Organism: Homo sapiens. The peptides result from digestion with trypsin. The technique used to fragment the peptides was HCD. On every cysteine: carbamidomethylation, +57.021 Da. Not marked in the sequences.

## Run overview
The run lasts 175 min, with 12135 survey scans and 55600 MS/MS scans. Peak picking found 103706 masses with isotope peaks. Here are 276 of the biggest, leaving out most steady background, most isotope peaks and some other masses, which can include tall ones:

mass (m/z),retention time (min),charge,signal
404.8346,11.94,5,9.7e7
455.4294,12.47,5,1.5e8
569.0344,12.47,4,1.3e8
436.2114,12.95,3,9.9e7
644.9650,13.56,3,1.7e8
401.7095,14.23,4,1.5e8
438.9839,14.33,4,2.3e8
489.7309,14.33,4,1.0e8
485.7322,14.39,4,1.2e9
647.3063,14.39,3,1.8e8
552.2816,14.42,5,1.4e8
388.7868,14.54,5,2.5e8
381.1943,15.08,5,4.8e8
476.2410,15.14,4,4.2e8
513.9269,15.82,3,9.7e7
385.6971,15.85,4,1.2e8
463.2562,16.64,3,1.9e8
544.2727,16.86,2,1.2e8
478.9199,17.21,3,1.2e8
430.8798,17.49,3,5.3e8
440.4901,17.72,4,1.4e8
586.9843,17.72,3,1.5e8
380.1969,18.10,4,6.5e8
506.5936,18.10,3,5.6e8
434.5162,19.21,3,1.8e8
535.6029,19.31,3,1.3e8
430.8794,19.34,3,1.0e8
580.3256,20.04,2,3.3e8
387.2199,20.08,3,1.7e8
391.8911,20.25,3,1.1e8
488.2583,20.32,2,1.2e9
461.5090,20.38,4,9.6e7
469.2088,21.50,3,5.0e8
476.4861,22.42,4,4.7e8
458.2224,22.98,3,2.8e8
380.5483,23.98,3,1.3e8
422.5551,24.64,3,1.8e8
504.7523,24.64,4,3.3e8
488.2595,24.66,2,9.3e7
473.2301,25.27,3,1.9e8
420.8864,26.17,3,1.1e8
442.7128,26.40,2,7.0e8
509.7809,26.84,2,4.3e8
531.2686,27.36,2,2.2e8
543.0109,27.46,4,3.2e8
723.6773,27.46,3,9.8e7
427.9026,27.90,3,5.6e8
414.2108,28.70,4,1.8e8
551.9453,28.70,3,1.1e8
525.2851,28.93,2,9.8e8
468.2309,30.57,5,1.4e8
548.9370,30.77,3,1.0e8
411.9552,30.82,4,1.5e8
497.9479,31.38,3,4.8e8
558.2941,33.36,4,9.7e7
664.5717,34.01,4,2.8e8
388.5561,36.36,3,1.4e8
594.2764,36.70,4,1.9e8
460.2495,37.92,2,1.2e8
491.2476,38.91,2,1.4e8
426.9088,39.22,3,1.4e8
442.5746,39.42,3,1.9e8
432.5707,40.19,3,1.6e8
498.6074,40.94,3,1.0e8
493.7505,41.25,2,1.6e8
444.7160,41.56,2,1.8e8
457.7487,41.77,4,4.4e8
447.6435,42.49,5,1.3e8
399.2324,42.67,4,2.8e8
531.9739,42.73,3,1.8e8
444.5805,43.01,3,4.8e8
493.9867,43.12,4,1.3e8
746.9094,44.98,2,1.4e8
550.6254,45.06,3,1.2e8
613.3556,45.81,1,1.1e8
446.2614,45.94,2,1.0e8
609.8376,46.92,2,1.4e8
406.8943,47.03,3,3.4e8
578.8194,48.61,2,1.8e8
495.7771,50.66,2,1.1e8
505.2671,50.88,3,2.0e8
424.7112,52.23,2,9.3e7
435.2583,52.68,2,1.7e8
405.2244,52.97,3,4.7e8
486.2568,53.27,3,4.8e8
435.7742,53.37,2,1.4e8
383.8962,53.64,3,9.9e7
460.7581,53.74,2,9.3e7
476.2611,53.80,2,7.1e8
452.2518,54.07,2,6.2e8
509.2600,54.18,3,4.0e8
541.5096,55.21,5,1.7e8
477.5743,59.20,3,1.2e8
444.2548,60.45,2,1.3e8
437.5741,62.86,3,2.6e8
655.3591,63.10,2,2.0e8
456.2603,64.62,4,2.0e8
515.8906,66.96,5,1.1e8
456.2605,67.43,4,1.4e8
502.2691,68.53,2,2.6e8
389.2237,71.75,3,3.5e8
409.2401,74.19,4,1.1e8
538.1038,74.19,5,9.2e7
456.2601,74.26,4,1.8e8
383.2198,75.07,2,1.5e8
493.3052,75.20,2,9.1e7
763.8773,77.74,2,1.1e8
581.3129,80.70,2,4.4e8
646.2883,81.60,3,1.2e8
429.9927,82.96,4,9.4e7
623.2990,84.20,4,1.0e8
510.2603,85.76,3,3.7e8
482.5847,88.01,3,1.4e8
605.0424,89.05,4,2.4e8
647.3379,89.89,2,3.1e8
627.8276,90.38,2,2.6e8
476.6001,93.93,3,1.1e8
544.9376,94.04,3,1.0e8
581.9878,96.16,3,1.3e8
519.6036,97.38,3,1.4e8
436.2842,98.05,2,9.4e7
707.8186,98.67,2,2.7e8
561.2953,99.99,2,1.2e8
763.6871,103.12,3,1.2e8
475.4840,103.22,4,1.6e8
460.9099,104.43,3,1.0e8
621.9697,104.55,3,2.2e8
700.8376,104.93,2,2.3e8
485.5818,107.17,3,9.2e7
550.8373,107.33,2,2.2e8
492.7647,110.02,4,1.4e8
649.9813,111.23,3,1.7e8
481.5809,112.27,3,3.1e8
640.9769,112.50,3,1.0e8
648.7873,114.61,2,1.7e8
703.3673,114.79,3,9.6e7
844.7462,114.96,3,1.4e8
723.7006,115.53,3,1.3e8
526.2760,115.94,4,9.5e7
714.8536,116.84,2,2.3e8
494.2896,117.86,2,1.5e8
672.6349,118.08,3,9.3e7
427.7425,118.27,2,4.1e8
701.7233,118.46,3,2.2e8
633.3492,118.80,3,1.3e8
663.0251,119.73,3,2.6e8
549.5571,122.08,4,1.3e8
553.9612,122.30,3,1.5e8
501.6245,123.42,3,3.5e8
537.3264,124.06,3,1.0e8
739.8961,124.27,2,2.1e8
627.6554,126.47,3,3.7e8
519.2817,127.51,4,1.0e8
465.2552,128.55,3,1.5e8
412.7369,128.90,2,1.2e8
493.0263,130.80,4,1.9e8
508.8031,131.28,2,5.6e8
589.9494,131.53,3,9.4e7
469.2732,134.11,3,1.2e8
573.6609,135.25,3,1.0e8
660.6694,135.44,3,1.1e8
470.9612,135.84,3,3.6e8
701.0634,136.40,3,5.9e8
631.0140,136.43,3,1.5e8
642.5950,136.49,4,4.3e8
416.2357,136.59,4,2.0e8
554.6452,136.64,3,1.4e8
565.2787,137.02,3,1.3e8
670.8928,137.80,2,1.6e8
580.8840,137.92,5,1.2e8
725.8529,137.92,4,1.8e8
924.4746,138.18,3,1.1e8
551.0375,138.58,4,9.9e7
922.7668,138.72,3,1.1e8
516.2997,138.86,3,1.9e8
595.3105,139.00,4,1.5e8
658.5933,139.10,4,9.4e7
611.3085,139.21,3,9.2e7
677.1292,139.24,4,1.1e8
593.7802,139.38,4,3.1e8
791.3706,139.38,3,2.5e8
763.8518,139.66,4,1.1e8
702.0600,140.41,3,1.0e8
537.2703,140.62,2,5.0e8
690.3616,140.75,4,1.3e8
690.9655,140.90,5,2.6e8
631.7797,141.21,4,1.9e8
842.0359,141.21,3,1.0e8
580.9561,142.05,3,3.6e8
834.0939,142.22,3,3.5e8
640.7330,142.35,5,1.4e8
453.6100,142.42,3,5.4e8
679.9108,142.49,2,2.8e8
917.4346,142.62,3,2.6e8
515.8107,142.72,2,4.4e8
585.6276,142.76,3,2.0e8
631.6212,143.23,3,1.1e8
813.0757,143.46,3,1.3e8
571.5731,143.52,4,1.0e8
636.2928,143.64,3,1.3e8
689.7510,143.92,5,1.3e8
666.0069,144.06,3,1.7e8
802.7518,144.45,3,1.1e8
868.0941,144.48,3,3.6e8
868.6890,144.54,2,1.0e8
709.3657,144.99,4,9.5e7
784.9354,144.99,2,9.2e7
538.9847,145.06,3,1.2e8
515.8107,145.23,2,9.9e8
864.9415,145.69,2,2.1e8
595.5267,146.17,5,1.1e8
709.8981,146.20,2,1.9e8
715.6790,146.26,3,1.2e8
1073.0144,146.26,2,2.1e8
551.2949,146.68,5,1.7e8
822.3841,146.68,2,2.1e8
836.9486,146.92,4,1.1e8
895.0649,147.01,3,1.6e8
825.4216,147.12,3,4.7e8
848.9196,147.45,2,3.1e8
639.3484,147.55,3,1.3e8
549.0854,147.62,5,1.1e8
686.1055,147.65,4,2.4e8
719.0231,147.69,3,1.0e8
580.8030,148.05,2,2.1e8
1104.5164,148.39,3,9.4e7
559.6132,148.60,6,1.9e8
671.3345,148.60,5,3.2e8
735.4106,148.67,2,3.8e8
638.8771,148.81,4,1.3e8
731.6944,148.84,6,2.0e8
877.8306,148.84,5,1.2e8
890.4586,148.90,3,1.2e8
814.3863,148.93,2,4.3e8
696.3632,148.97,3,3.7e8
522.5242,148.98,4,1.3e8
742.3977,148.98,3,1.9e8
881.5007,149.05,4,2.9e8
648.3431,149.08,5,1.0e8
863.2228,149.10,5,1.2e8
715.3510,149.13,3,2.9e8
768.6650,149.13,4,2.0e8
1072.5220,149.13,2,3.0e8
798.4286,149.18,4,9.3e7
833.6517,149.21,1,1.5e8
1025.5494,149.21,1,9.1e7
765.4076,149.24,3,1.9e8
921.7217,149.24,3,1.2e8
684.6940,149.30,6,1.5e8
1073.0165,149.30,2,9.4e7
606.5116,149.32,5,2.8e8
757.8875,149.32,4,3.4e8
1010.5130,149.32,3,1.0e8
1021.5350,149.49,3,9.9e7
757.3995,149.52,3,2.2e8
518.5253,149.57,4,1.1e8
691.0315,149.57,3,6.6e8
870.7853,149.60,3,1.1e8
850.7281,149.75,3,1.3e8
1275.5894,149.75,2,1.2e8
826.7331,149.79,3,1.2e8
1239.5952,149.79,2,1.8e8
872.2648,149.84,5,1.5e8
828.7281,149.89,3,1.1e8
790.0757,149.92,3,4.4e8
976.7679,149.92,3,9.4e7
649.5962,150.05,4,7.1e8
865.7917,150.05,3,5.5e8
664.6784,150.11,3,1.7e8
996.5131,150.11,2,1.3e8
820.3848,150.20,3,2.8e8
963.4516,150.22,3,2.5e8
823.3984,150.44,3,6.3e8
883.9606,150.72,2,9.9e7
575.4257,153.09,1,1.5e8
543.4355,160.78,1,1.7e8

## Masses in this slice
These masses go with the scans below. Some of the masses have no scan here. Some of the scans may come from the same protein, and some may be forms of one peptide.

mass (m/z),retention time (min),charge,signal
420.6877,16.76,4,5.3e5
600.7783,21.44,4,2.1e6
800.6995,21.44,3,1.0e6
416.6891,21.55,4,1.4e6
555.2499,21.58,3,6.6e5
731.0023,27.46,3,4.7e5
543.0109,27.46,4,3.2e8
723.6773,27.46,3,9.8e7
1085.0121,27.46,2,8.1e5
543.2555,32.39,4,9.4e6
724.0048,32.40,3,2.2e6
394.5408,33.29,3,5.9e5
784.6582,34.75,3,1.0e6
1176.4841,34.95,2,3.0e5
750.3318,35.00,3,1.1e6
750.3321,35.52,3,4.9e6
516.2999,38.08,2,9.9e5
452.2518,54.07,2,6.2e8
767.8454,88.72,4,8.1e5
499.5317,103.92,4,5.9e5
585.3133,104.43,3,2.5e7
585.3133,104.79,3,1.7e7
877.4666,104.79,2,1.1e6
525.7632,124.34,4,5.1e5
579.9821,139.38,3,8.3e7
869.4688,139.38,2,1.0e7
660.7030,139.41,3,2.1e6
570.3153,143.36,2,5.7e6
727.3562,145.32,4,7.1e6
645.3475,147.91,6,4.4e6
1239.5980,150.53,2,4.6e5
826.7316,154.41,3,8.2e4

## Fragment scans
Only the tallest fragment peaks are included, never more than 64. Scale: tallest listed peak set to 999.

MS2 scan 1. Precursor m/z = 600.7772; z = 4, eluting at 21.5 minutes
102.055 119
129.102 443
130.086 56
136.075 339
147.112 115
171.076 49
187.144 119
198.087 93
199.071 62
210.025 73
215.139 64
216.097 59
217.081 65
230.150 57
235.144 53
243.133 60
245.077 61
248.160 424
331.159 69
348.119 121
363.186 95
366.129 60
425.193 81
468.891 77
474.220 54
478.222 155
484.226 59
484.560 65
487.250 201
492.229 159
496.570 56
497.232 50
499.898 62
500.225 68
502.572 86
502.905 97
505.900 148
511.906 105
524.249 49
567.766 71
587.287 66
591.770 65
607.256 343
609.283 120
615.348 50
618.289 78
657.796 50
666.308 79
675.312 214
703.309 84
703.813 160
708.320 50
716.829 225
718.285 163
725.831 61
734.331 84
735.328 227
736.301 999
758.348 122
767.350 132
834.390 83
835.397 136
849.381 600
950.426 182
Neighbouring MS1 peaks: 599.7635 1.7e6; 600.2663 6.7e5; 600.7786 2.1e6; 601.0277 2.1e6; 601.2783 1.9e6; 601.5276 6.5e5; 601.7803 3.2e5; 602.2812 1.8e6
Assignments: 147.112 is y1, 248.160 is y2, 363.186 is y3, 492.229 is y4, 607.256 is y5, 736.301 is y6, 849.381 is y7, 425.193 is y7²⁺, 950.426 is y8, 331.159 is b3, 487.250 is b5, 615.348 is b6, 524.249 is b10²⁺, 567.766 is b11²⁺, 618.289 is b12²⁺, 675.312 is b13²⁺, 725.831 is b14²⁺, 484.226 is b14³⁺, 129.102 is y1-H2O, 130.086 is y1-NH3, 230.150 is y2-H2O, 474.220 is y4-H2O, 718.285 is y6-H2O, 609.283 is b12-H2O²⁺, 666.308 is b13-H2O²⁺, 716.829 is b14-H2O²⁺, 767.350 is b15-H2O²⁺, 187.144 is internal TI-CO, 198.087 is internal TN-H2O, 199.071 is internal ES-H2O, 215.139 is internal TI, 216.097 is internal TN, 217.081 is internal ES, 243.133 is internal IE, 245.077 is internal ED, 102.055 is imm E, 484.560 is b14³⁺ M+1
Candidate sequences:
#1 KSDGVKESSESTNTTIEDEDTK, 99%

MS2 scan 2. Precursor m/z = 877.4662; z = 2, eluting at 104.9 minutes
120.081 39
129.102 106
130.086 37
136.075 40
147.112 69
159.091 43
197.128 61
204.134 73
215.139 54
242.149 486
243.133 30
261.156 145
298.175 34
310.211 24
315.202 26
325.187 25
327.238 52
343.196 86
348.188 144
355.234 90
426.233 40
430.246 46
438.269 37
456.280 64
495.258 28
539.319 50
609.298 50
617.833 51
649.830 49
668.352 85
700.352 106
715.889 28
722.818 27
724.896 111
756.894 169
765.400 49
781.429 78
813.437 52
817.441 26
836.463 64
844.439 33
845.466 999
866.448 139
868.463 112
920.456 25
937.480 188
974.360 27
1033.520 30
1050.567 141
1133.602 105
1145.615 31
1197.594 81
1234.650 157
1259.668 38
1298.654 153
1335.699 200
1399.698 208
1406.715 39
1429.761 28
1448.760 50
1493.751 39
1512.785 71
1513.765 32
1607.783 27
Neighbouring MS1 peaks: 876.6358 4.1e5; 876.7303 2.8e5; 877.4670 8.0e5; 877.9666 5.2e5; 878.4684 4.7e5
Assignments: 147.112 is y1, 204.134 is y2, 261.156 is y3, 348.188 is y4, 495.258 is y5, 609.298 is y6, 765.400 is y7, 866.448 is y8, 937.480 is y9, 1050.567 is y10, 1197.594 is y11, 1298.654 is y12, 649.830 is y12²⁺, 1399.698 is y13, 700.352 is y13²⁺, 1512.785 is y14, 756.894 is y14²⁺, 813.437 is y15²⁺, 242.149 is b3, 355.234 is b4, 456.280 is b5, 817.441 is b8, 1259.668 is b12, 129.102 is y1-H2O, 130.086 is y1-NH3, 920.456 is y9-NH3, 1133.602 is y11-CH4SO, 1234.650 is y12-CH4SO, 617.833 is y12-CH4SO²⁺, 1335.699 is y13-CH4SO, 668.352 is y13-CH4SO²⁺, 724.896 is y14-CH4SO²⁺, 438.269 is b5-H2O, 539.319 is b6-H2O, 327.238 is a4, 845.466 is precursor-CH4SO²⁺, 868.463 is precursor-H2O²⁺, 197.128 is internal LT-H2O, 215.139 is internal LT, 120.081 is imm F
Candidate sequences:
#1 GAILTTM(ox)LATRNFSGGK, 99%

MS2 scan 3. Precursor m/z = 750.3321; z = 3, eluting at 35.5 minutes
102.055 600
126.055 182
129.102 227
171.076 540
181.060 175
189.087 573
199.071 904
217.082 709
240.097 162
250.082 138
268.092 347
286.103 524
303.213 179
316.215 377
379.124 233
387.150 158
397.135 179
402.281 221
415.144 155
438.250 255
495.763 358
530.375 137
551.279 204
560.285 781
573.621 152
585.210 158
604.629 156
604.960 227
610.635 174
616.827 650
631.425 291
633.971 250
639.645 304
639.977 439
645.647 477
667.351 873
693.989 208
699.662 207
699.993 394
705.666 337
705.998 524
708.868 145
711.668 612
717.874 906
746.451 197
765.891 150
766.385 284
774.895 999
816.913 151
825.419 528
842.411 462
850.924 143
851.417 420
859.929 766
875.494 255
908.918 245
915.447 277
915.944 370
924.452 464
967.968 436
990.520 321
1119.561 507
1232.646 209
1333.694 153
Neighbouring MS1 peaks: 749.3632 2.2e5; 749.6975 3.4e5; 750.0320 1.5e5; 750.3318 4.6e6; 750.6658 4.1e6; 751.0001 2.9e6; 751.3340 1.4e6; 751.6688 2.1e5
Assignments: 303.213 is y2, 402.281 is y3, 530.375 is y4, 631.425 is y5, 316.215 is y5²⁺, 746.451 is y6, 875.494 is y7, 438.250 is y7²⁺, 990.520 is y8, 495.763 is y8²⁺, 1119.561 is y9, 560.285 is y9²⁺, 1232.646 is y10, 616.827 is y10²⁺, 1333.694 is y11, 667.351 is y11²⁺, 717.874 is y12²⁺, 774.895 is y13²⁺, 825.419 is y14²⁺, 908.918 is y15²⁺, 217.082 is b2, 129.102 is y1-H2O, 551.279 is y9-H2O²⁺, 708.868 is y12-H2O²⁺, 765.891 is y13-H2O²⁺, 766.385 is y13-NH3²⁺, 816.913 is y14-NH3²⁺, 859.929 is y15-H3PO4²⁺, 924.452 is y16-H3PO4²⁺, 967.968 is y17-H3PO4²⁺, 199.071 is b2-H2O, 286.103 is b3-H2O, 415.144 is b4-H2O, 102.055 is a1, 189.087 is a2
Candidate sequences:
#1 ESSES(ph)TNTTIEDEDTKVRK, 95%

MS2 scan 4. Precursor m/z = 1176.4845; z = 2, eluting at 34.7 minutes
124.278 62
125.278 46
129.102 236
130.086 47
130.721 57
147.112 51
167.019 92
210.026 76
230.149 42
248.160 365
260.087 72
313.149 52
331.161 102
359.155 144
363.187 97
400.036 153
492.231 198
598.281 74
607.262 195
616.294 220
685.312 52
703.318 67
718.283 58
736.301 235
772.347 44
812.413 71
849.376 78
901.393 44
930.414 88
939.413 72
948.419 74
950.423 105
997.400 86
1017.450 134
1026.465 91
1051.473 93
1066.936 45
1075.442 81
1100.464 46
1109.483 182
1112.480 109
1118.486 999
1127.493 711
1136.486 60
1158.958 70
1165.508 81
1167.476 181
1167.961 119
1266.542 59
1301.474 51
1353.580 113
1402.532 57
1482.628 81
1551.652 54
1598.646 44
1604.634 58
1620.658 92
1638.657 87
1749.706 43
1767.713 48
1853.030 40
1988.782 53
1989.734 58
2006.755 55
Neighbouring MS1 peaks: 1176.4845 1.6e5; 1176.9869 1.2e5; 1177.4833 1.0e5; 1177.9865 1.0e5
Relative to scan 1, this peptide measures about 48.13 Da lighter. Shared peaks include scan 1's y1, y2, y3, y4, y5, y6, y7 and y8.
Assignments: 147.112 is y1, 248.160 is y2, 363.187 is y3, 492.231 is y4, 607.262 is y5, 736.301 is y6, 849.376 is y7, 950.423 is y8, 1051.473 is y9, 1165.508 is y10, 1353.580 is y12, 1482.628 is y13, 997.400 is y17²⁺, 1075.442 is y19²⁺, 260.087 is b3, 359.155 is b4, 616.294 is b6, 703.318 is b7, 1301.474 is b12, 1402.532 is b13, 129.102 is y1-H2O, 130.086 is y1-NH3, 230.149 is y2-H2O, 718.283 is y6-H2O, 1551.652 is y14-H3PO4, 1767.713 is y16-H3PO4, 948.419 is y17-H3PO4²⁺, 1026.465 is y19-H3PO4²⁺, 1066.936 is y19-NH3²⁺, 598.281 is b6-H2O, 685.312 is b7-H2O, 772.347 is b8-H3PO4, 901.393 is b9-H3PO4, 1598.646 is b15-H2O, 331.161 is a4, 1127.493 is precursor-H3PO4²⁺, 1167.476 is precursor-H2O²⁺, 1167.961 is precursor-NH3²⁺
Candidate sequences:
#1 SDGVKESS(ph)ESTNTTIEDEDTK, 90%
#2 SDGVKES(ph)SESTNTTIEDEDTK, 5%
The site of the modification is ambiguous.

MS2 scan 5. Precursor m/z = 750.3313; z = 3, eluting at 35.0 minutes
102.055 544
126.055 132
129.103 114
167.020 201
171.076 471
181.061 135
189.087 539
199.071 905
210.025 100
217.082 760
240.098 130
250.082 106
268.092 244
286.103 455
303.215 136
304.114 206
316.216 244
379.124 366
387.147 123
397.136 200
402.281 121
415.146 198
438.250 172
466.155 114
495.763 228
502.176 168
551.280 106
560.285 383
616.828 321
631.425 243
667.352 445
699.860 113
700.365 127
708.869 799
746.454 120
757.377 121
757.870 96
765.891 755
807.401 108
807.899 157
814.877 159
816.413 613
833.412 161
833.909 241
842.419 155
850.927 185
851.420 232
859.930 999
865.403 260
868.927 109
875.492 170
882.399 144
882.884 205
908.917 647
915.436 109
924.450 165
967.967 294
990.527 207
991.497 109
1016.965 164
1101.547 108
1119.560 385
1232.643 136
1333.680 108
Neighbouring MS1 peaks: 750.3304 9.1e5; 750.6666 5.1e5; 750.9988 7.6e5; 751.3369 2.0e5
Same precursor as scan 3. A modification may sit on another residue here, which would move the fragments between the two sites. Shared peaks include that scan's y8²⁺, y9, y9²⁺, y10, y10²⁺, y11, y11²⁺ and y15²⁺.
Assignments: 303.215 is y2, 402.281 is y3, 631.425 is y5, 316.216 is y5²⁺, 746.454 is y6, 875.492 is y7, 438.250 is y7²⁺, 990.527 is y8, 495.763 is y8²⁺, 1119.560 is y9, 560.285 is y9²⁺, 1232.643 is y10, 616.828 is y10²⁺, 1333.680 is y11, 667.352 is y11²⁺, 814.877 is y13²⁺, 865.403 is y14²⁺, 908.917 is y15²⁺, 1016.965 is y17²⁺, 217.082 is b2, 304.114 is b3, 129.103 is y1-H2O, 1101.547 is y9-H2O, 551.280 is y9-H2O²⁺, 708.869 is y12-H3PO4²⁺, 765.891 is y13-H3PO4²⁺, 816.413 is y14-H3PO4²⁺, 859.930 is y15-H3PO4²⁺, 924.450 is y16-H3PO4²⁺, 967.967 is y17-H3PO4²⁺, 199.071 is b2-H2O, 286.103 is b3-H2O, 415.146 is b4-H2O, 502.176 is b5-H2O, 102.055 is a1, 189.087 is a2
Candidate sequences:
#1 ESSESTNT(ph)TIEDEDTKVRK, 98%

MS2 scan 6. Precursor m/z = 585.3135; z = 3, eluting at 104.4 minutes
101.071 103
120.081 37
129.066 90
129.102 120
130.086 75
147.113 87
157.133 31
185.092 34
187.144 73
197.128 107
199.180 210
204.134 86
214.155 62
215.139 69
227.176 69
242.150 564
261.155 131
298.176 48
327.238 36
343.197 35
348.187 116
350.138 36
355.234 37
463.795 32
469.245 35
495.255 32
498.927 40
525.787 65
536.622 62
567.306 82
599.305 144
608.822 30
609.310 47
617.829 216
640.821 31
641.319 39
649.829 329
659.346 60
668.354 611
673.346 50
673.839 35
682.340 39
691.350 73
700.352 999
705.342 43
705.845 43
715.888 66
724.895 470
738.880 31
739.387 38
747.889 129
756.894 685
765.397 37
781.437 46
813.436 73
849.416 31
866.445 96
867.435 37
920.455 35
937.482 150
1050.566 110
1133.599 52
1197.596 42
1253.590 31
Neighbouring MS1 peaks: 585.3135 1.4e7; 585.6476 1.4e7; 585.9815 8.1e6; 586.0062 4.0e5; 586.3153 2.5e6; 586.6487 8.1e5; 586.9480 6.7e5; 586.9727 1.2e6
The same neutral mass as scan 2, in a different charge state. The peaks in common include that scan's y8, y9, y10, y11, y12²⁺, y13²⁺, y14²⁺ and y15²⁺.
Assignments: 147.113 is y1, 204.134 is y2, 261.155 is y3, 348.187 is y4, 495.255 is y5, 765.397 is y7, 866.445 is y8, 937.482 is y9, 469.245 is y9²⁺, 1050.566 is y10, 525.787 is y10²⁺, 1197.596 is y11, 599.305 is y11²⁺, 649.829 is y12²⁺, 700.352 is y13²⁺, 756.894 is y14²⁺, 813.436 is y15²⁺, 129.066 is b2, 242.150 is b3, 355.234 is b4, 129.102 is y1-H2O, 130.086 is y1-NH3, 849.416 is y8-NH3, 920.455 is y9-NH3, 1133.599 is y11-CH4SO, 567.306 is y11-CH4SO²⁺, 617.829 is y12-CH4SO²⁺, 640.821 is y12-H2O²⁺, 641.319 is y12-NH3²⁺, 668.354 is y13-CH4SO²⁺, 691.350 is y13-H2O²⁺, 724.895 is y14-CH4SO²⁺, 747.889 is y14-H2O²⁺, 781.437 is y15-CH4SO²⁺, 738.880 is b14-NH3²⁺, 101.071 is a2, 214.155 is a3, 327.238 is a4, 187.144 is internal LT-CO, 197.128 is internal LT-H2O, 199.180 is internal IL-CO, 215.139 is internal LT, 227.176 is internal IL, 350.138 is internal TTM(ox), 120.081 is imm F, 739.387 is b14-NH3²⁺ M+1
Candidate sequences:
#1 GAILTTM(ox)LATRNFSGGK, 99%

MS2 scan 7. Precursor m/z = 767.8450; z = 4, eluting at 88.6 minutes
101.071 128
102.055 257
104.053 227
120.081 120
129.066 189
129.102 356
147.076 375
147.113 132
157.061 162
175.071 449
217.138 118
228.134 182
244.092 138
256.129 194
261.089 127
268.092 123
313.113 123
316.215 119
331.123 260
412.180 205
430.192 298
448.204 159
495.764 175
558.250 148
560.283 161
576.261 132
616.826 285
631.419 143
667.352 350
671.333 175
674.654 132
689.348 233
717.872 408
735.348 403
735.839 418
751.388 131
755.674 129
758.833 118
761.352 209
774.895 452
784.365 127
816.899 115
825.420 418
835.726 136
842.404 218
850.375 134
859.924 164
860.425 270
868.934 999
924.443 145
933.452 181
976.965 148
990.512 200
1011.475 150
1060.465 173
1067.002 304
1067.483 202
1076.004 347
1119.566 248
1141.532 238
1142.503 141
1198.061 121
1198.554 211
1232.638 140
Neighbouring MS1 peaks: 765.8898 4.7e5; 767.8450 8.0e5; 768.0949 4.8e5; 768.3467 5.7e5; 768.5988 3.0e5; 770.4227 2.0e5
Compared with scan 3, the neutral mass is about 819.38 Da heavier. Recurring here: scan 3's y9, y9²⁺, y10, y10²⁺, y11²⁺, y12²⁺, y13²⁺ and y14²⁺.
Assignments: 147.113 is y1, 631.419 is y5, 316.215 is y5²⁺, 990.512 is y8, 495.764 is y8²⁺, 1119.566 is y9, 560.283 is y9²⁺, 1232.638 is y10, 616.826 is y10²⁺, 667.352 is y11²⁺, 717.872 is y12²⁺, 774.895 is y13²⁺, 825.420 is y14²⁺, 868.934 is y15²⁺, 933.452 is y16²⁺, 976.965 is y17²⁺, 1060.465 is y18²⁺, 175.071 is b2, 448.204 is b5, 576.261 is b6, 689.348 is b7, 129.102 is y1-H2O, 816.899 is y14-NH3²⁺, 859.924 is y15-H2O²⁺, 860.425 is y15-NH3²⁺, 924.443 is y16-H2O²⁺, 1011.475 is y18-H3PO4²⁺, 1076.004 is y19-H3PO4²⁺, 1141.532 is y20-H3PO4²⁺, 1198.061 is y21-H3PO4²⁺, 157.061 is b2-H2O, 244.092 is b3-H2O, 331.123 is b4-H2O, 430.192 is b5-H2O, 558.250 is b6-H2O, 671.333 is b7-H2O, 147.076 is a2, 228.134 is internal VQ, 261.089 is internal ME, 101.071 is imm Q, 102.055 is imm E, 104.053 is imm M, 1198.554 is y21-H3PO4²⁺ M+1
Candidate sequences:
#1 SSSSVQLMES(ph)SESTNTTIEDEDTKVRK, 80%
#2 SSSSVQLMESS(ph)ESTNTTIEDEDTKVRK, 15%
The site of the modification is ambiguous.

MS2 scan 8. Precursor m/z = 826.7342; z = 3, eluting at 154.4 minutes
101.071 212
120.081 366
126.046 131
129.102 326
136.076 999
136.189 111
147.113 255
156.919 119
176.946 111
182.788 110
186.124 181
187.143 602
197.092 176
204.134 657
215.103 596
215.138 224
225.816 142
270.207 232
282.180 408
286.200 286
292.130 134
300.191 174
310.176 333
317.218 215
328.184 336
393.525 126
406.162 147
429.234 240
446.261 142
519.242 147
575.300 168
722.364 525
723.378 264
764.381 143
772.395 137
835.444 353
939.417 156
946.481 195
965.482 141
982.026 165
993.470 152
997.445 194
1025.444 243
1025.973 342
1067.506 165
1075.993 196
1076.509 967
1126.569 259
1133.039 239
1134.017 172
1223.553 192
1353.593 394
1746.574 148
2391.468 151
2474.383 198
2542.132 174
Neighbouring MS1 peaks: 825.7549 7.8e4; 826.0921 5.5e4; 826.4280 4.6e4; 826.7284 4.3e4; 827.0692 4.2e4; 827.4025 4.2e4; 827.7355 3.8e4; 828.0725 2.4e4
Assignments: 147.113 is y1, 204.134 is y2, 317.218 is y3, 446.261 is y4, 575.300 is y5, 722.364 is y6, 835.444 is y7, 1126.569 is y9, 1075.993 is y17²⁺, 215.103 is b2, 328.184 is b3, 429.234 is b4, 993.470 is b8, 1223.553 is b10, 129.102 is y1-H2O, 186.124 is y2-H2O, 946.481 is y8-NH3, 1067.506 is y17-NH3²⁺, 197.092 is b2-H2O, 310.176 is b3-H2O, 1076.509 is b9-H2O, 300.191 is a3, 965.482 is a8, 187.143 is internal TI-CO, 215.138 is internal TI, 292.130 is internal YQ, 519.242 is internal LFEE, 101.071 is imm Q, 120.081 is imm F, 136.076 is imm Y
Candidate sequences:
#1 (ac)-ATITCTRFTEEYQLFEELGK, 99%

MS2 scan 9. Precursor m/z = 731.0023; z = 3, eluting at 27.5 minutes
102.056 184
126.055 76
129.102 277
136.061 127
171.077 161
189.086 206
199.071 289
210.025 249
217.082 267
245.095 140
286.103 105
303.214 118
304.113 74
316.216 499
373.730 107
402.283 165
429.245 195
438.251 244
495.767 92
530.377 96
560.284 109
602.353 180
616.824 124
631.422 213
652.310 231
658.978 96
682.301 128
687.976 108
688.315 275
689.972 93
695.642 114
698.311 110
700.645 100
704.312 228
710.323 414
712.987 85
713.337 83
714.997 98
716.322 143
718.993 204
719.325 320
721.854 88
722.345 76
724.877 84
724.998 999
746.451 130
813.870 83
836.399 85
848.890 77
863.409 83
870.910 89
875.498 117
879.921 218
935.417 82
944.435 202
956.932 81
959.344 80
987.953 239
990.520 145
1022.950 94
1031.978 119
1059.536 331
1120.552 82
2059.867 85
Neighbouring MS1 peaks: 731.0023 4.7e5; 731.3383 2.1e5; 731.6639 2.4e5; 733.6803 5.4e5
Assignments: nothing assigned
Candidate sequences: unidentified

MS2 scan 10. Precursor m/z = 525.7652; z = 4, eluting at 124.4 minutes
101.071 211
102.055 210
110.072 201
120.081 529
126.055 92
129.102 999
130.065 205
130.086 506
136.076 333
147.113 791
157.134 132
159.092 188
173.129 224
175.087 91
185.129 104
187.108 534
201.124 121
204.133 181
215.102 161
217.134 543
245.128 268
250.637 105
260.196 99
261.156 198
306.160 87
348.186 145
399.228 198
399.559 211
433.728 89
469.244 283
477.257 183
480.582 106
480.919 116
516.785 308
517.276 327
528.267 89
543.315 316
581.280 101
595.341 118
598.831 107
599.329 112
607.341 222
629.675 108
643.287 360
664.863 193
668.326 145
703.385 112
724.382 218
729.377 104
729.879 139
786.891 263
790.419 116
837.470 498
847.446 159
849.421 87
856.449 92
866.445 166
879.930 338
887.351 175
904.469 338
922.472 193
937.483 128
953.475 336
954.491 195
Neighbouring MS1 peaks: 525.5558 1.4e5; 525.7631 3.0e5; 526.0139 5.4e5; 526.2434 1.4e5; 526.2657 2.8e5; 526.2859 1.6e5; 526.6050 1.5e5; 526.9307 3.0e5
Assignments: 147.113 is y1, 260.196 is y2, 543.315 is y8²⁺, 607.341 is y9²⁺, 664.863 is y10²⁺, 729.377 is y11²⁺, 786.891 is y12²⁺, 879.930 is y13²⁺, 953.475 is y14²⁺, 668.326 is y15³⁺, 643.287 is b5, 887.351 is b7, 129.102 is y1-H2O, 130.086 is y1-NH3, 598.831 is y9-NH3²⁺, 101.071 is imm Q, 102.055 is imm E, 110.072 is imm H, 120.081 is imm F, 136.076 is imm Y, 159.092 is imm W, 599.329 is y9-NH3²⁺ M+1, 729.879 is y11²⁺ M+1
Candidate sequences:
#1 PPFWDEDQHRLYQQIK, 99%

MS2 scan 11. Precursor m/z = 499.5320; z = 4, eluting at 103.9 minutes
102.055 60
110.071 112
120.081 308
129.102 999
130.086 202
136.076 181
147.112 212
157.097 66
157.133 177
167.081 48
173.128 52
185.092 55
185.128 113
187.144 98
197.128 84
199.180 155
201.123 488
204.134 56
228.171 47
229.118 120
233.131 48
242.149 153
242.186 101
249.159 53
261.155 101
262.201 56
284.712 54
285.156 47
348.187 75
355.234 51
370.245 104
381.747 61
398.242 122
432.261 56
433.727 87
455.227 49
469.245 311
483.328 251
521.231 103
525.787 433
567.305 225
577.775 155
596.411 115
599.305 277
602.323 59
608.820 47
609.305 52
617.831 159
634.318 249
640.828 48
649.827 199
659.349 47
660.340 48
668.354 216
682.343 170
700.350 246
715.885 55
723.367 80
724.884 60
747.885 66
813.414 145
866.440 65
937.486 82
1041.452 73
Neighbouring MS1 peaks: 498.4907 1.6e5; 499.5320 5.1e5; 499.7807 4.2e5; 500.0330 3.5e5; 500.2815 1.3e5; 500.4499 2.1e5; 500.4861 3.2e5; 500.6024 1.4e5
Compared with scan 6, the neutral mass is about 241.18 Da heavier. Shared peaks include that scan's y4, y8, y9, y9²⁺, y10²⁺, y11²⁺, y12²⁺ and y13²⁺. Shifted by that mass: scan 6's b2 to 370.245 (b4 here), b3 to 483.328 (b5 here), b4 to 596.411 (b6 here).
Assignments: 147.112 is y1, 204.134 is y2, 261.155 is y3, 348.187 is y4, 866.440 is y8, 433.727 is y8²⁺, 937.486 is y9, 469.245 is y9²⁺, 525.787 is y10²⁺, 599.305 is y11²⁺, 649.827 is y12²⁺, 700.350 is y13²⁺, 242.186 is b2, 370.245 is b4, 483.328 is b5, 596.411 is b6, 129.102 is y1-H2O, 130.086 is y1-NH3, 567.305 is y11-CH4SO²⁺, 617.831 is y12-CH4SO²⁺, 640.828 is y12-H2O²⁺, 668.354 is y13-CH4SO²⁺, 747.885 is y14-H2O²⁺, 242.149 is internal GAI, 355.234 is internal GAIL, 120.081 is imm F
Candidate sequences:
#1 LKGAILTTM(ox)LATRNFSGGK, 99%

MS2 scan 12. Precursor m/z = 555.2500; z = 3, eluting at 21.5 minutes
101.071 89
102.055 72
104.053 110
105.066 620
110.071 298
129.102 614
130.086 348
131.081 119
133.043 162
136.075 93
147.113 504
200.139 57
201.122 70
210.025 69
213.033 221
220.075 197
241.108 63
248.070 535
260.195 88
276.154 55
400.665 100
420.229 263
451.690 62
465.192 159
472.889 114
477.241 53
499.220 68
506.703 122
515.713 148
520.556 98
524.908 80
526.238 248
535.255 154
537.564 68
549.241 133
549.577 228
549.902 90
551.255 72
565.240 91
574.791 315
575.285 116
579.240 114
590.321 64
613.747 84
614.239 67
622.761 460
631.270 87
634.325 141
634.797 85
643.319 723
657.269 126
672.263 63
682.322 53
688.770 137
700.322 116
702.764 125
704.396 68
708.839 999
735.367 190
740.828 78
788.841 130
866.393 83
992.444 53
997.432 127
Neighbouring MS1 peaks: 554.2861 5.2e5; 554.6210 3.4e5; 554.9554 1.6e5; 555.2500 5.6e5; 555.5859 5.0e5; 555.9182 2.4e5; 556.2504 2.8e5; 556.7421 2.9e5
Assignments: 147.113 is y1, 260.195 is y2, 420.229 is y3, 535.255 is y4, 634.325 is y5, 735.367 is y6, 574.791 is y9²⁺, 643.319 is y10²⁺, 708.839 is y11²⁺, 788.841 is y12²⁺, 526.238 is y12³⁺, 248.070 is b2, 672.263 is b5, 400.665 is b6²⁺, 465.192 is b7²⁺, 515.713 is b8²⁺, 565.240 is b9²⁺, 622.761 is b10²⁺, 702.764 is b11²⁺, 129.102 is y1-H2O, 130.086 is y1-NH3, 634.797 is y10-NH3²⁺, 700.322 is y11-NH3²⁺, 506.703 is b8-H2O²⁺, 613.747 is b10-H2O²⁺, 614.239 is b10-NH3²⁺, 220.075 is a2, 549.241 is precursor-H2O³⁺, 549.577 is precursor-NH3³⁺, 201.122 is internal TV, 101.071 is imm Q, 102.055 is imm E, 104.053 is imm M, 110.071 is imm H, 133.043 is imm C(cam)
Candidate sequences:
#1 SCMHRQETVDCLK, 99%

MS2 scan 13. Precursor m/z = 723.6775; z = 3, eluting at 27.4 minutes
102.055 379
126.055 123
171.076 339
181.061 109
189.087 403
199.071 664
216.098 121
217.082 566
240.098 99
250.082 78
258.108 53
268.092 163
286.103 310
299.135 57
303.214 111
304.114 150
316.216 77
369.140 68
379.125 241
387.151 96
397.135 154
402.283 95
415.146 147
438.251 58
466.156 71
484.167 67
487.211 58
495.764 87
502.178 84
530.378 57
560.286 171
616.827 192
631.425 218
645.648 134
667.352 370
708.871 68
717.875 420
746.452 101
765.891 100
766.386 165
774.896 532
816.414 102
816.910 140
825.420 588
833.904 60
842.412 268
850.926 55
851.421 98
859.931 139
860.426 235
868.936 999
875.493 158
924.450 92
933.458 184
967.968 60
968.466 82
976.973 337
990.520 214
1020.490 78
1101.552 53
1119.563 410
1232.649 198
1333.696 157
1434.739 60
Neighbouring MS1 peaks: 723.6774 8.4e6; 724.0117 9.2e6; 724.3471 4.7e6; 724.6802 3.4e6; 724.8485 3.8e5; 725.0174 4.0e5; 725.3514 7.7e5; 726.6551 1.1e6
Compared with scan 5, the neutral mass is about 79.96 Da lighter. Shared peaks include scan 5's y8, y8²⁺, y9, y9²⁺, y10, y10²⁺, y11 and y11²⁺. Moved by the same mass, divided by the ion's charge: scan 5's y13²⁺ to 774.896, y14²⁺ to 825.420, y15²⁺ to 868.936, y17²⁺ to 976.973.
Assignments: 303.214 is y2, 402.283 is y3, 530.378 is y4, 631.425 is y5, 316.216 is y5²⁺, 746.452 is y6, 875.493 is y7, 438.251 is y7²⁺, 990.520 is y8, 495.764 is y8²⁺, 1119.563 is y9, 560.286 is y9²⁺, 1232.649 is y10, 616.827 is y10²⁺, 1333.696 is y11, 667.352 is y11²⁺, 1434.739 is y12, 717.875 is y12²⁺, 774.896 is y13²⁺, 825.420 is y14²⁺, 868.936 is y15²⁺, 933.458 is y16²⁺, 976.973 is y17²⁺, 1020.490 is y18²⁺, 217.082 is b2, 304.114 is b3, 1101.552 is y9-H2O, 708.871 is y12-H2O²⁺, 765.891 is y13-H2O²⁺, 766.386 is y13-NH3²⁺, 816.414 is y14-H2O²⁺, 816.910 is y14-NH3²⁺, 859.931 is y15-H2O²⁺, 860.426 is y15-NH3²⁺, 924.450 is y16-H2O²⁺, 967.968 is y17-H2O²⁺, 968.466 is y17-NH3²⁺, 199.071 is b2-H2O, 286.103 is b3-H2O, 415.146 is b4-H2O, 502.178 is b5-H2O, 102.055 is a1, 189.087 is a2, 216.098 is internal TN
Candidate sequences:
#1 ESSESTNTTIEDEDTKVRK, 99%

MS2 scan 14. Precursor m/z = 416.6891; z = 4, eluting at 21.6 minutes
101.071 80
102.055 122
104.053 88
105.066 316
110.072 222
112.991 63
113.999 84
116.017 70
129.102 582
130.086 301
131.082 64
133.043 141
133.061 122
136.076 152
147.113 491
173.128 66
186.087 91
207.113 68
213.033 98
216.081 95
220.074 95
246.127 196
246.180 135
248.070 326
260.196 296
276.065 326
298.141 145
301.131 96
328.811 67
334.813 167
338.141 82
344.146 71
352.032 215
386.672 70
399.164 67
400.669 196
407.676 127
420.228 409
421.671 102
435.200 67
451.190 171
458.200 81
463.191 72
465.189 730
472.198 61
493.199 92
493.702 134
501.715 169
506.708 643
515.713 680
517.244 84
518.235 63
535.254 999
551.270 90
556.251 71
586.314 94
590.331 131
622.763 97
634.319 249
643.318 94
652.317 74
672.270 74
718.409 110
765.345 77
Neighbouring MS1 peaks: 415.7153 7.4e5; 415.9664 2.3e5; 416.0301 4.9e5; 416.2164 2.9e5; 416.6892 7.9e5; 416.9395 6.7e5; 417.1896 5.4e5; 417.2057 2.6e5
Same neutral mass as scan 12, at another charge and at about the same time. Recurring here: that scan's b8²⁺, b10²⁺, y1, y2, y3, y4, y5 and y10²⁺.
Assignments: 147.113 is y1, 260.196 is y2, 420.228 is y3, 535.254 is y4, 634.319 is y5, 643.318 is y10²⁺, 248.070 is b2, 672.270 is b5, 400.669 is b6²⁺, 465.189 is b7²⁺, 515.713 is b8²⁺, 344.146 is b8³⁺, 622.763 is b10²⁺, 129.102 is y1-H2O, 130.086 is y1-NH3, 517.244 is y4-H2O, 506.708 is b8-H2O²⁺, 220.074 is a2, 276.065 is internal DC, 551.270 is internal HRQE, 101.071 is imm Q, 102.055 is imm E, 104.053 is imm M, 110.072 is imm H, 133.043 is imm C(cam)
Candidate sequences:
#1 SCMHRQETVDCLK, 99%

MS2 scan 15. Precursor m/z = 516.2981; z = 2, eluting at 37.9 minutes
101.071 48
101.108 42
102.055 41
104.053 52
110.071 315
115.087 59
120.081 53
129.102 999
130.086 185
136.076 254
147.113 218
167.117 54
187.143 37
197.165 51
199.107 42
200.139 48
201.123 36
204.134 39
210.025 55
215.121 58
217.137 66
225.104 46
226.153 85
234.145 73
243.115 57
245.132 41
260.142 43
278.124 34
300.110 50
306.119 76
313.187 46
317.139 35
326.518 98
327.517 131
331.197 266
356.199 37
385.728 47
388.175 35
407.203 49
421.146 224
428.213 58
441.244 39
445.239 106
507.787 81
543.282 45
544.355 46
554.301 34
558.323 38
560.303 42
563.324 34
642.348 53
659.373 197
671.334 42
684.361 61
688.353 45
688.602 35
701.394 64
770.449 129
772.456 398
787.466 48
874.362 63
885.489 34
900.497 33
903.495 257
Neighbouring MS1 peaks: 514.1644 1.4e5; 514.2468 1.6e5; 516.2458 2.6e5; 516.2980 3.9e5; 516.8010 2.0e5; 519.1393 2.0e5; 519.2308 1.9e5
Assignments: 147.113 is y1, 234.145 is y2, 331.197 is y3, 445.239 is y4, 558.323 is y5, 659.373 is y6, 772.456 is y7, 903.495 is y8, 260.142 is b2, 701.394 is b6, 885.489 is b8, 129.102 is y1-H2O, 130.086 is y1-NH3, 313.187 is y3-H2O, 428.213 is y4-NH3, 642.348 is y6-NH3, 243.115 is b2-NH3, 356.199 is b3-NH3, 101.108 is a1, 507.787 is precursor-NH3²⁺, 104.053 is imm M
Candidate sequences:
#1 KMLTINPSK, 99%

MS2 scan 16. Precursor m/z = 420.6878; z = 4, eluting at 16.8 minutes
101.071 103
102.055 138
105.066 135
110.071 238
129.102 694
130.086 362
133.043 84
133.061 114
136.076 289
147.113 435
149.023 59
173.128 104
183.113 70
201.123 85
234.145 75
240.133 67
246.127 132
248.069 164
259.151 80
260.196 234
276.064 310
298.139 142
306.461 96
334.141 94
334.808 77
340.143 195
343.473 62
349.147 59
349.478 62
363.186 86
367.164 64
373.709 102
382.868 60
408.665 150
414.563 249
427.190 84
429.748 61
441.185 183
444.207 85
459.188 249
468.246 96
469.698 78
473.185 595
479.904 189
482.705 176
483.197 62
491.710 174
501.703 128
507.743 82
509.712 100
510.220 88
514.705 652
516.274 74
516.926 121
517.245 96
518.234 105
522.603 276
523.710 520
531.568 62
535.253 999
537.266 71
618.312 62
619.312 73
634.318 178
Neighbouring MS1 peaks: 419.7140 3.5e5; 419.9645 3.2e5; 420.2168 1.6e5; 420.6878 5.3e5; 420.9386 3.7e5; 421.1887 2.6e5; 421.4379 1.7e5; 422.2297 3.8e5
Compared with scan 12, this peptide measures about 15.99 Da heavier. The peaks in common include that scan's b2, y1, y2, y4 and y5. Shifted by that mass, divided by the ion's charge: that scan's b6²⁺ to 408.665, b7²⁺ to 473.185, b8²⁺ to 523.710, y12³⁺ to 531.568.
Assignments: 147.113 is y1, 260.196 is y2, 535.253 is y4, 634.318 is y5, 531.568 is y12³⁺, 248.069 is b2, 408.665 is b6²⁺, 473.185 is b7²⁺, 523.710 is b8²⁺, 349.478 is b8³⁺, 129.102 is y1-H2O, 130.086 is y1-NH3, 517.245 is y4-H2O, 514.705 is b8-H2O²⁺, 173.128 is internal TV-CO, 183.113 is internal TV-H2O, 201.123 is internal TV, 276.064 is internal DC, 101.071 is imm Q, 102.055 is imm E, 110.071 is imm H, 133.043 is imm C(cam)
Candidate sequences:
#1 SCM(ox)HRQETVDCLK, 95%

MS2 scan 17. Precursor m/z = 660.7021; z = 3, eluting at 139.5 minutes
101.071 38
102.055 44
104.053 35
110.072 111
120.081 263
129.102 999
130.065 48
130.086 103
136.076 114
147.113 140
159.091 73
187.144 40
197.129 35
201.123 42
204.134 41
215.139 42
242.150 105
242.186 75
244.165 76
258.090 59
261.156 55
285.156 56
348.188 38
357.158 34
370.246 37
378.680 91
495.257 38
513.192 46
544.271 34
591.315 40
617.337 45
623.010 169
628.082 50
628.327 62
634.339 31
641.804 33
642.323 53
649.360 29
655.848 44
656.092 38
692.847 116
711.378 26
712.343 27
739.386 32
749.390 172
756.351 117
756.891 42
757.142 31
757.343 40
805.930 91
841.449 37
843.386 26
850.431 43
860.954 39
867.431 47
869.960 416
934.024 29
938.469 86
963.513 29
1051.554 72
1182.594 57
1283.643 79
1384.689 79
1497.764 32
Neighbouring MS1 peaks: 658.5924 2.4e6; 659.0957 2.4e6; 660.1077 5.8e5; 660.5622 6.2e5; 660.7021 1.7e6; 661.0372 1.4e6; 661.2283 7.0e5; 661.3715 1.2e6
Against scan 11, the neutral mass is about 15.01 Da lighter. Recurring here: scan 11's b2, b4, y1, y2, y3 and y4. Shifted by that mass, divided by the ion's charge: scan 11's y12²⁺ to 642.323, y13²⁺ to 692.847.
Assignments: 147.113 is y1, 204.134 is y2, 261.156 is y3, 348.188 is y4, 495.257 is y5, 867.431 is y8, 938.469 is y9, 1051.554 is y10, 1182.594 is y11, 1283.643 is y12, 642.323 is y12²⁺, 1384.689 is y13, 692.847 is y13²⁺, 1497.764 is y14, 749.390 is y14²⁺, 805.930 is y15²⁺, 841.449 is y16²⁺, 869.960 is y17²⁺, 623.010 is y18³⁺, 242.186 is b2, 370.246 is b4, 129.102 is y1-H2O, 130.086 is y1-NH3, 860.954 is y17-H2O²⁺, 187.144 is internal LT-CO, 197.129 is internal LT-H2O, 215.139 is internal LT, 242.150 is internal GAI, 104.053 is imm M, 120.081 is imm F
Candidate sequences:
#1 LKGAILTTMLATRN(deam)FSGGK, 98%

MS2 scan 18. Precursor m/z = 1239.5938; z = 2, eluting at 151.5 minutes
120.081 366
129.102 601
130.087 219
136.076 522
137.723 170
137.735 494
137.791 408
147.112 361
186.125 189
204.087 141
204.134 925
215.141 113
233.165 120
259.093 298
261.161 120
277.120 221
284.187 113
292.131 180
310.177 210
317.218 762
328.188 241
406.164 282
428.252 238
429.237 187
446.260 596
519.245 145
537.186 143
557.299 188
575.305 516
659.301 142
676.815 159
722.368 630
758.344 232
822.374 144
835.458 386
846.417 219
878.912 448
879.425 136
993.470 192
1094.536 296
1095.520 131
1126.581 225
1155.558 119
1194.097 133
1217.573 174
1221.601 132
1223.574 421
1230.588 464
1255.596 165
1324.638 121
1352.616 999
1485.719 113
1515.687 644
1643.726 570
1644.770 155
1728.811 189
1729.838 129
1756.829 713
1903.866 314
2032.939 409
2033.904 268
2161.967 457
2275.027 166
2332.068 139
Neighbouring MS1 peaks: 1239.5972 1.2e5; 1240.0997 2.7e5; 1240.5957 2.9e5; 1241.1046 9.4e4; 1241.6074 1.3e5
Same neutral mass as scan 8, at another charge, but 3 min earlier. The peaks in common include that scan's y1, y2, y3, y4, y5, y6, y7 and y9.
Assignments: 147.112 is y1, 204.134 is y2, 317.218 is y3, 446.260 is y4, 575.305 is y5, 722.368 is y6, 835.458 is y7, 1126.581 is y9, 1255.596 is y10, 1485.719 is y12, 328.188 is b3, 429.237 is b4, 846.417 is b7, 993.470 is b8, 1094.536 is b9, 1223.574 is b10, 1352.616 is b11, 676.815 is b11²⁺, 1515.687 is b12, 758.344 is b12²⁺, 1643.726 is b13, 822.374 is b13²⁺, 1756.829 is b14, 878.912 is b14²⁺, 1903.866 is b15, 2032.939 is b16, 2161.967 is b17, 2275.027 is b18, 2332.068 is b19, 129.102 is y1-H2O, 130.087 is y1-NH3, 186.125 is y2-H2O, 428.252 is y4-H2O, 557.299 is y5-H2O, 310.177 is b3-H2O, 1230.588 is precursor-H2O²⁺, 215.141 is internal TI, 233.165 is internal LF-CO, 259.093 is internal EE, 261.161 is internal LF, 277.120 is internal FE, 292.131 is internal YQ, 406.164 is internal FEE, 519.245 is internal LFEE, 120.081 is imm F, 136.076 is imm Y
Candidate sequences:
#1 (ac)-ATITCTRFTEEYQLFEELGK, 99%

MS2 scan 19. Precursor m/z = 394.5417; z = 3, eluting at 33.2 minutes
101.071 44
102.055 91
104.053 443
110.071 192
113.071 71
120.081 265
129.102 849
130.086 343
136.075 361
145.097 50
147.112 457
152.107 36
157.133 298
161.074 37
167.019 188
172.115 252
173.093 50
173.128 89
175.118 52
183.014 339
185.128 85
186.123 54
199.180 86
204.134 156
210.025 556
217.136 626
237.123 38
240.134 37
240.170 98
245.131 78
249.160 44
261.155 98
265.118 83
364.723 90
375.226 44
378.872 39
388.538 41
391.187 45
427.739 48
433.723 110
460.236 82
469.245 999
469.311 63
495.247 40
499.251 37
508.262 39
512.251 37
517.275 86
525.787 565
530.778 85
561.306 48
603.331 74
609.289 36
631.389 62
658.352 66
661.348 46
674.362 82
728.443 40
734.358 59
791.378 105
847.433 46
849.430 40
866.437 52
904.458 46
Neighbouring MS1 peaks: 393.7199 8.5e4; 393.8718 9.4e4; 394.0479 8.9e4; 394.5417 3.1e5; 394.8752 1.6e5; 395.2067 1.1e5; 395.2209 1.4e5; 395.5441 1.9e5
Relative to scan 2, the neutral mass is about 572.31 Da lighter. The peaks in common include scan 2's y1, y2 and y3. Shifted by that mass: scan 2's b8 to 245.131 (b2 here).
Assignments: 147.112 is y1, 204.134 is y2, 261.155 is y3, 433.723 is y8²⁺, 469.245 is y9²⁺, 525.787 is y10²⁺, 245.131 is b2, 129.102 is y1-H2O, 130.086 is y1-NH3, 186.123 is y2-H2O, 460.236 is y9-H2O²⁺, 517.275 is y10-NH3²⁺, 217.136 is a2, 388.538 is precursor-H2O³⁺, 145.097 is internal AT-CO, 157.133 is internal LA-CO, 173.093 is internal AT, 185.128 is internal LA, 104.053 is imm M, 120.081 is imm F
Candidate sequences:
#1 MLATRNFSGGK, 99%

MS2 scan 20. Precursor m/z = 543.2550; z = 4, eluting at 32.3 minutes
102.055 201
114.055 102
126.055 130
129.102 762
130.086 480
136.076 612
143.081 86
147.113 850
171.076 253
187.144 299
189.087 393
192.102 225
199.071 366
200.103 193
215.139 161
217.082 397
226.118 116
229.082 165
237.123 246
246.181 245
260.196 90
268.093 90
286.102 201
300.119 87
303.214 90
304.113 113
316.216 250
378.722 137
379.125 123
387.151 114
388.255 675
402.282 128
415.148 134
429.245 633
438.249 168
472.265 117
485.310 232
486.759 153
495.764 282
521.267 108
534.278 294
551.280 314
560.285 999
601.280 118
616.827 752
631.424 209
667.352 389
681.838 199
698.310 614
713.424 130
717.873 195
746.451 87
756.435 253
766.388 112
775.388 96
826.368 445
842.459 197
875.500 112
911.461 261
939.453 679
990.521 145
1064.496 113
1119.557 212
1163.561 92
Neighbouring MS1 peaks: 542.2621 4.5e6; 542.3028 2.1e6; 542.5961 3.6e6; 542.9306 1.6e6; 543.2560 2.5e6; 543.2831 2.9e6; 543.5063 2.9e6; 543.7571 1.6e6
Against scan 13, this peptide measures about 0.98 Da heavier. The peaks in common include that scan's y7²⁺, y8, y8²⁺, y9, y9²⁺, y10²⁺, y11²⁺ and y12²⁺. Shifted by that mass, divided by the ion's charge: that scan's y13²⁺ to 775.388.
Assignments: 147.113 is y1, 303.214 is y2, 402.282 is y3, 631.424 is y5, 316.216 is y5²⁺, 746.451 is y6, 875.500 is y7, 438.249 is y7²⁺, 990.521 is y8, 495.764 is y8²⁺, 1119.557 is y9, 560.285 is y9²⁺, 616.827 is y10²⁺, 667.352 is y11²⁺, 717.873 is y12²⁺, 775.388 is y13²⁺, 217.082 is b2, 304.113 is b3, 129.102 is y1-H2O, 130.086 is y1-NH3, 429.245 is y7-H2O²⁺, 486.759 is y8-H2O²⁺, 551.280 is y9-H2O²⁺, 766.388 is y13-H2O²⁺, 199.071 is b2-H2O, 286.102 is b3-H2O, 415.148 is b4-H2O, 102.055 is a1, 189.087 is a2, 187.144 is internal TI-CO, 215.139 is internal TI
Candidate sequences:
#1 ESSESTN(deam)TTIEDEDTKVRK, 98%

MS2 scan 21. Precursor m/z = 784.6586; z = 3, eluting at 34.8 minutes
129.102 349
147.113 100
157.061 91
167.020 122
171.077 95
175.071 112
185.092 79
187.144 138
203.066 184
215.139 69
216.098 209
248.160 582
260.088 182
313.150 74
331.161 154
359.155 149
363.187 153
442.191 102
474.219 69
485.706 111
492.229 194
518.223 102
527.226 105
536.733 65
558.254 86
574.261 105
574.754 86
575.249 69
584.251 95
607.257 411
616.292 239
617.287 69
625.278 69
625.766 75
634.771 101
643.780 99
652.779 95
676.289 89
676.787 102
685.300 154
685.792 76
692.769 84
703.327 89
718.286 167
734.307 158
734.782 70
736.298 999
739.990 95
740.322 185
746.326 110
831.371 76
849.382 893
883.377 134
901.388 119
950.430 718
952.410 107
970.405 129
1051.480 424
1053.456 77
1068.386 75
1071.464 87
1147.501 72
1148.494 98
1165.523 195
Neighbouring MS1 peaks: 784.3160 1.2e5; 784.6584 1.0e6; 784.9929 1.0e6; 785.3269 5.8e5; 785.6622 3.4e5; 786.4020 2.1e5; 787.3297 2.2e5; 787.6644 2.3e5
The same neutral mass as scan 4, at another charge and at about the same time. Recurring here: that scan's y3, y4, y5, y6, y7, y8, y9 and y10.
Assignments: 147.113 is y1, 248.160 is y2, 363.187 is y3, 492.229 is y4, 607.257 is y5, 736.298 is y6, 849.382 is y7, 950.430 is y8, 1051.480 is y9, 1165.523 is y10, 203.066 is b2, 260.088 is b3, 359.155 is b4, 616.292 is b6, 703.327 is b7, 129.102 is y1-H2O, 474.219 is y4-H2O, 718.286 is y6-H2O, 831.371 is y7-H2O, 1147.501 is y10-H2O, 1148.494 is y10-NH3, 574.261 is y10-H2O²⁺, 574.754 is y10-NH3²⁺, 625.278 is y11-NH3²⁺, 901.388 is b9-H3PO4, 1068.386 is b10-H2O, 652.779 is b13-H3PO4²⁺, 692.769 is b13-H2O²⁺, 175.071 is a2, 331.161 is a4, 187.144 is internal TI-CO, 215.139 is internal TI, 216.098 is internal TN
Candidate sequences:
#1 SDGVKESS(ph)ESTNTTIEDEDTK, 80%
#2 SDGVKESSES(ph)TNTTIEDEDTK, 10%
#3 SDGVKES(ph)SESTNTTIEDEDTK, 5%
The site of the modification is ambiguous.

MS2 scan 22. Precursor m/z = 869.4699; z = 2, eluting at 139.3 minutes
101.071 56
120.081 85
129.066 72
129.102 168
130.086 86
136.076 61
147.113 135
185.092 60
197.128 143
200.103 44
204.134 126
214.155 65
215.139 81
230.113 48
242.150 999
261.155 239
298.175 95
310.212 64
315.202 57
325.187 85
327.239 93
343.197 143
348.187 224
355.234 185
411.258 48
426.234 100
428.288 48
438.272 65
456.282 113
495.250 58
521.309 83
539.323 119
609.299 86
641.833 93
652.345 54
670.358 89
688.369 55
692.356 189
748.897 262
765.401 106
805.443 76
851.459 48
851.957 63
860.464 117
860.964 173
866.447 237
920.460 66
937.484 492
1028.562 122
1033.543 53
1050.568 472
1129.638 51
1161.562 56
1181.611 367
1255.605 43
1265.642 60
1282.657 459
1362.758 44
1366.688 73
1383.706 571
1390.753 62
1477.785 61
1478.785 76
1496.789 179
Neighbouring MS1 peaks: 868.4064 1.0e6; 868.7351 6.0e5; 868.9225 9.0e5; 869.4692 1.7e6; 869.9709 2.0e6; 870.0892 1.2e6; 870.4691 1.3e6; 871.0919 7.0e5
Compared with scan 2, the neutral mass is about 15.99 Da lighter. Recurring here: that scan's y2, y3, y4, y6, y7, y8, y9 and y10. Moved by the same mass, divided by the ion's charge: that scan's y11 to 1181.611, y12 to 1282.657, y12²⁺ to 641.833, y13 to 1383.706, y13²⁺ to 692.356.
Assignments: 147.113 is y1, 204.134 is y2, 261.155 is y3, 348.187 is y4, 609.299 is y6, 765.401 is y7, 866.447 is y8, 937.484 is y9, 1050.568 is y10, 1181.611 is y11, 1282.657 is y12, 641.833 is y12²⁺, 1383.706 is y13, 692.356 is y13²⁺, 1496.789 is y14, 748.897 is y14²⁺, 805.443 is y15²⁺, 129.066 is b2, 242.150 is b3, 355.234 is b4, 456.282 is b5, 688.369 is b7, 1129.638 is b11, 1390.753 is b13, 1477.785 is b14, 129.102 is y1-H2O, 130.086 is y1-NH3, 920.460 is y9-NH3, 1033.543 is y10-NH3, 1366.688 is y13-NH3, 1478.785 is y14-H2O, 438.272 is b5-H2O, 539.323 is b6-H2O, 670.358 is b7-H2O, 101.071 is a2, 214.155 is a3, 327.239 is a4, 428.288 is a5, 1362.758 is a13, 860.464 is precursor-H2O²⁺, 860.964 is precursor-NH3²⁺, 197.128 is internal LT-H2O, 215.139 is internal LT, 120.081 is imm F
Candidate sequences:
#1 GAILTTMLATRNFSGGK, 99%

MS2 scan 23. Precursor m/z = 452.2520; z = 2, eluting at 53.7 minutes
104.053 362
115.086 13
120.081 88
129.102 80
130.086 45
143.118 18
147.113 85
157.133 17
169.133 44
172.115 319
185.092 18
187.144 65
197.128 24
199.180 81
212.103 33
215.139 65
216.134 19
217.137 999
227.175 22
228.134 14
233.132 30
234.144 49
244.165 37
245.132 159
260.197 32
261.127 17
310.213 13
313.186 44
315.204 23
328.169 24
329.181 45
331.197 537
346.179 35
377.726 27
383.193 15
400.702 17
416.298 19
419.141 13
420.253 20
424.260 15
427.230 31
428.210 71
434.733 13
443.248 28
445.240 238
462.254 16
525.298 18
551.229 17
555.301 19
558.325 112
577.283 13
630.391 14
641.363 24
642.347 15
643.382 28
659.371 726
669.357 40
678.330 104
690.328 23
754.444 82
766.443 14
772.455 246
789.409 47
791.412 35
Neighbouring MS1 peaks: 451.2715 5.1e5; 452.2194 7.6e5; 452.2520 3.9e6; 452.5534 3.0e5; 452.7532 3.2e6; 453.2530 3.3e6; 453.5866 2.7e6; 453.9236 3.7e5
Compared with scan 15, this peptide measures about 128.09 Da lighter. The peaks in common include scan 15's y1, y2, y3, y4, y5, y6 and y7.
Assignments: 147.113 is y1, 234.144 is y2, 331.197 is y3, 445.240 is y4, 558.325 is y5, 659.371 is y6, 772.455 is y7, 245.132 is b2, 346.179 is b3, 129.102 is y1-H2O, 130.086 is y1-NH3, 216.134 is y2-H2O, 313.186 is y3-H2O, 427.230 is y4-H2O, 428.210 is y4-NH3, 641.363 is y6-H2O, 642.347 is y6-NH3, 754.444 is y7-H2O, 377.726 is y7-H2O²⁺, 328.169 is b3-H2O, 555.301 is b5-H2O, 217.137 is a2, 443.248 is precursor-H2O²⁺, 185.092 is internal PS, 187.144 is internal LT-CO, 197.128 is internal LT-H2O, 212.103 is internal NP, 215.139 is internal LT, 228.134 is internal IN, 329.181 is internal TIN, 104.053 is imm M
Candidate sequences:
#1 MLTINPSK, 99%

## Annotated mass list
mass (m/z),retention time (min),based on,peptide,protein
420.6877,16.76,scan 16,SCM(ox)HRQETVDCLK,CAMK2A
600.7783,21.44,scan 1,KSDGVKESSESTNTTIEDEDTK,CAMK2A
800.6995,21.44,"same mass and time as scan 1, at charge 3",KSDGVKESSESTNTTIEDEDTK,CAMK2A
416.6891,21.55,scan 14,SCMHRQETVDCLK,CAMK2A
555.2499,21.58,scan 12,SCMHRQETVDCLK,CAMK2A
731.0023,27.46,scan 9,not assigned,-
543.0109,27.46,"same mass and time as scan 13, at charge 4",ESSESTNTTIEDEDTKVRK,CAMK2A
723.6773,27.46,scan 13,ESSESTNTTIEDEDTKVRK,CAMK2A
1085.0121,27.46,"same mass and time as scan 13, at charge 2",ESSESTNTTIEDEDTKVRK,CAMK2A
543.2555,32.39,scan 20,ESSESTN(deam)TTIEDEDTKVRK,CAMK2A
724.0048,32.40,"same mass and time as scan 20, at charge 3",ESSESTN(deam)TTIEDEDTKVRK,CAMK2A
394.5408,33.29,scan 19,MLATRNFSGGK,CAMK2A
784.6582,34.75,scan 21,SDGVKESS(ph)ESTNTTIEDEDTK (site uncertain),CAMK2A
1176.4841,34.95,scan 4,SDGVKESS(ph)ESTNTTIEDEDTK (site uncertain),CAMK2A
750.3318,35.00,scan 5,ESSESTNT(ph)TIEDEDTKVRK,CAMK2A
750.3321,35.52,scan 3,ESSES(ph)TNTTIEDEDTKVRK,CAMK2A
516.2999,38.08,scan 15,KMLTINPSK,CAMK2A
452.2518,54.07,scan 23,MLTINPSK,CAMK2A
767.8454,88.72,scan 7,SSSSVQLMES(ph)SESTNTTIEDEDTKVRK (site uncertain),a variant or close relative of CAMK2A
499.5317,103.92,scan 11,LKGAILTTM(ox)LATRNFSGGK,CAMK2A
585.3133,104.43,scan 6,GAILTTM(ox)LATRNFSGGK,CAMK2A
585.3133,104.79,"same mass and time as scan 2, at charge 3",GAILTTM(ox)LATRNFSGGK,CAMK2A
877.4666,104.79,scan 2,GAILTTM(ox)LATRNFSGGK,CAMK2A
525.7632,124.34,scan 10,PPFWDEDQHRLYQQIK,CAMK2A (or a close relative)
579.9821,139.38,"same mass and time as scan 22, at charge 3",GAILTTMLATRNFSGGK,CAMK2A
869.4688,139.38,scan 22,GAILTTMLATRNFSGGK,CAMK2A
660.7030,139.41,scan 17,LKGAILTTMLATRN(deam)FSGGK,CAMK2A
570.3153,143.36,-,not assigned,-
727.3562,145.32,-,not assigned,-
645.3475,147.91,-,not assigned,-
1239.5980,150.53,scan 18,(ac)-ATITCTRFTEEYQLFEELGK,CAMK2A
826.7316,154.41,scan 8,(ac)-ATITCTRFTEEYQLFEELGK,CAMK2A

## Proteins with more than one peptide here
- Scans 1, 2, 3, 4, 5, 6, 7, 8, 10, 11, 12, 13, 14, 15, 16, 17, 18, 19, 20, 21, 22 and 23: 12 peptides of Calcium/calmodulin-dependent protein kinase type II subunit alpha (CAMK2A, Q9UQM7) or of its close relatives.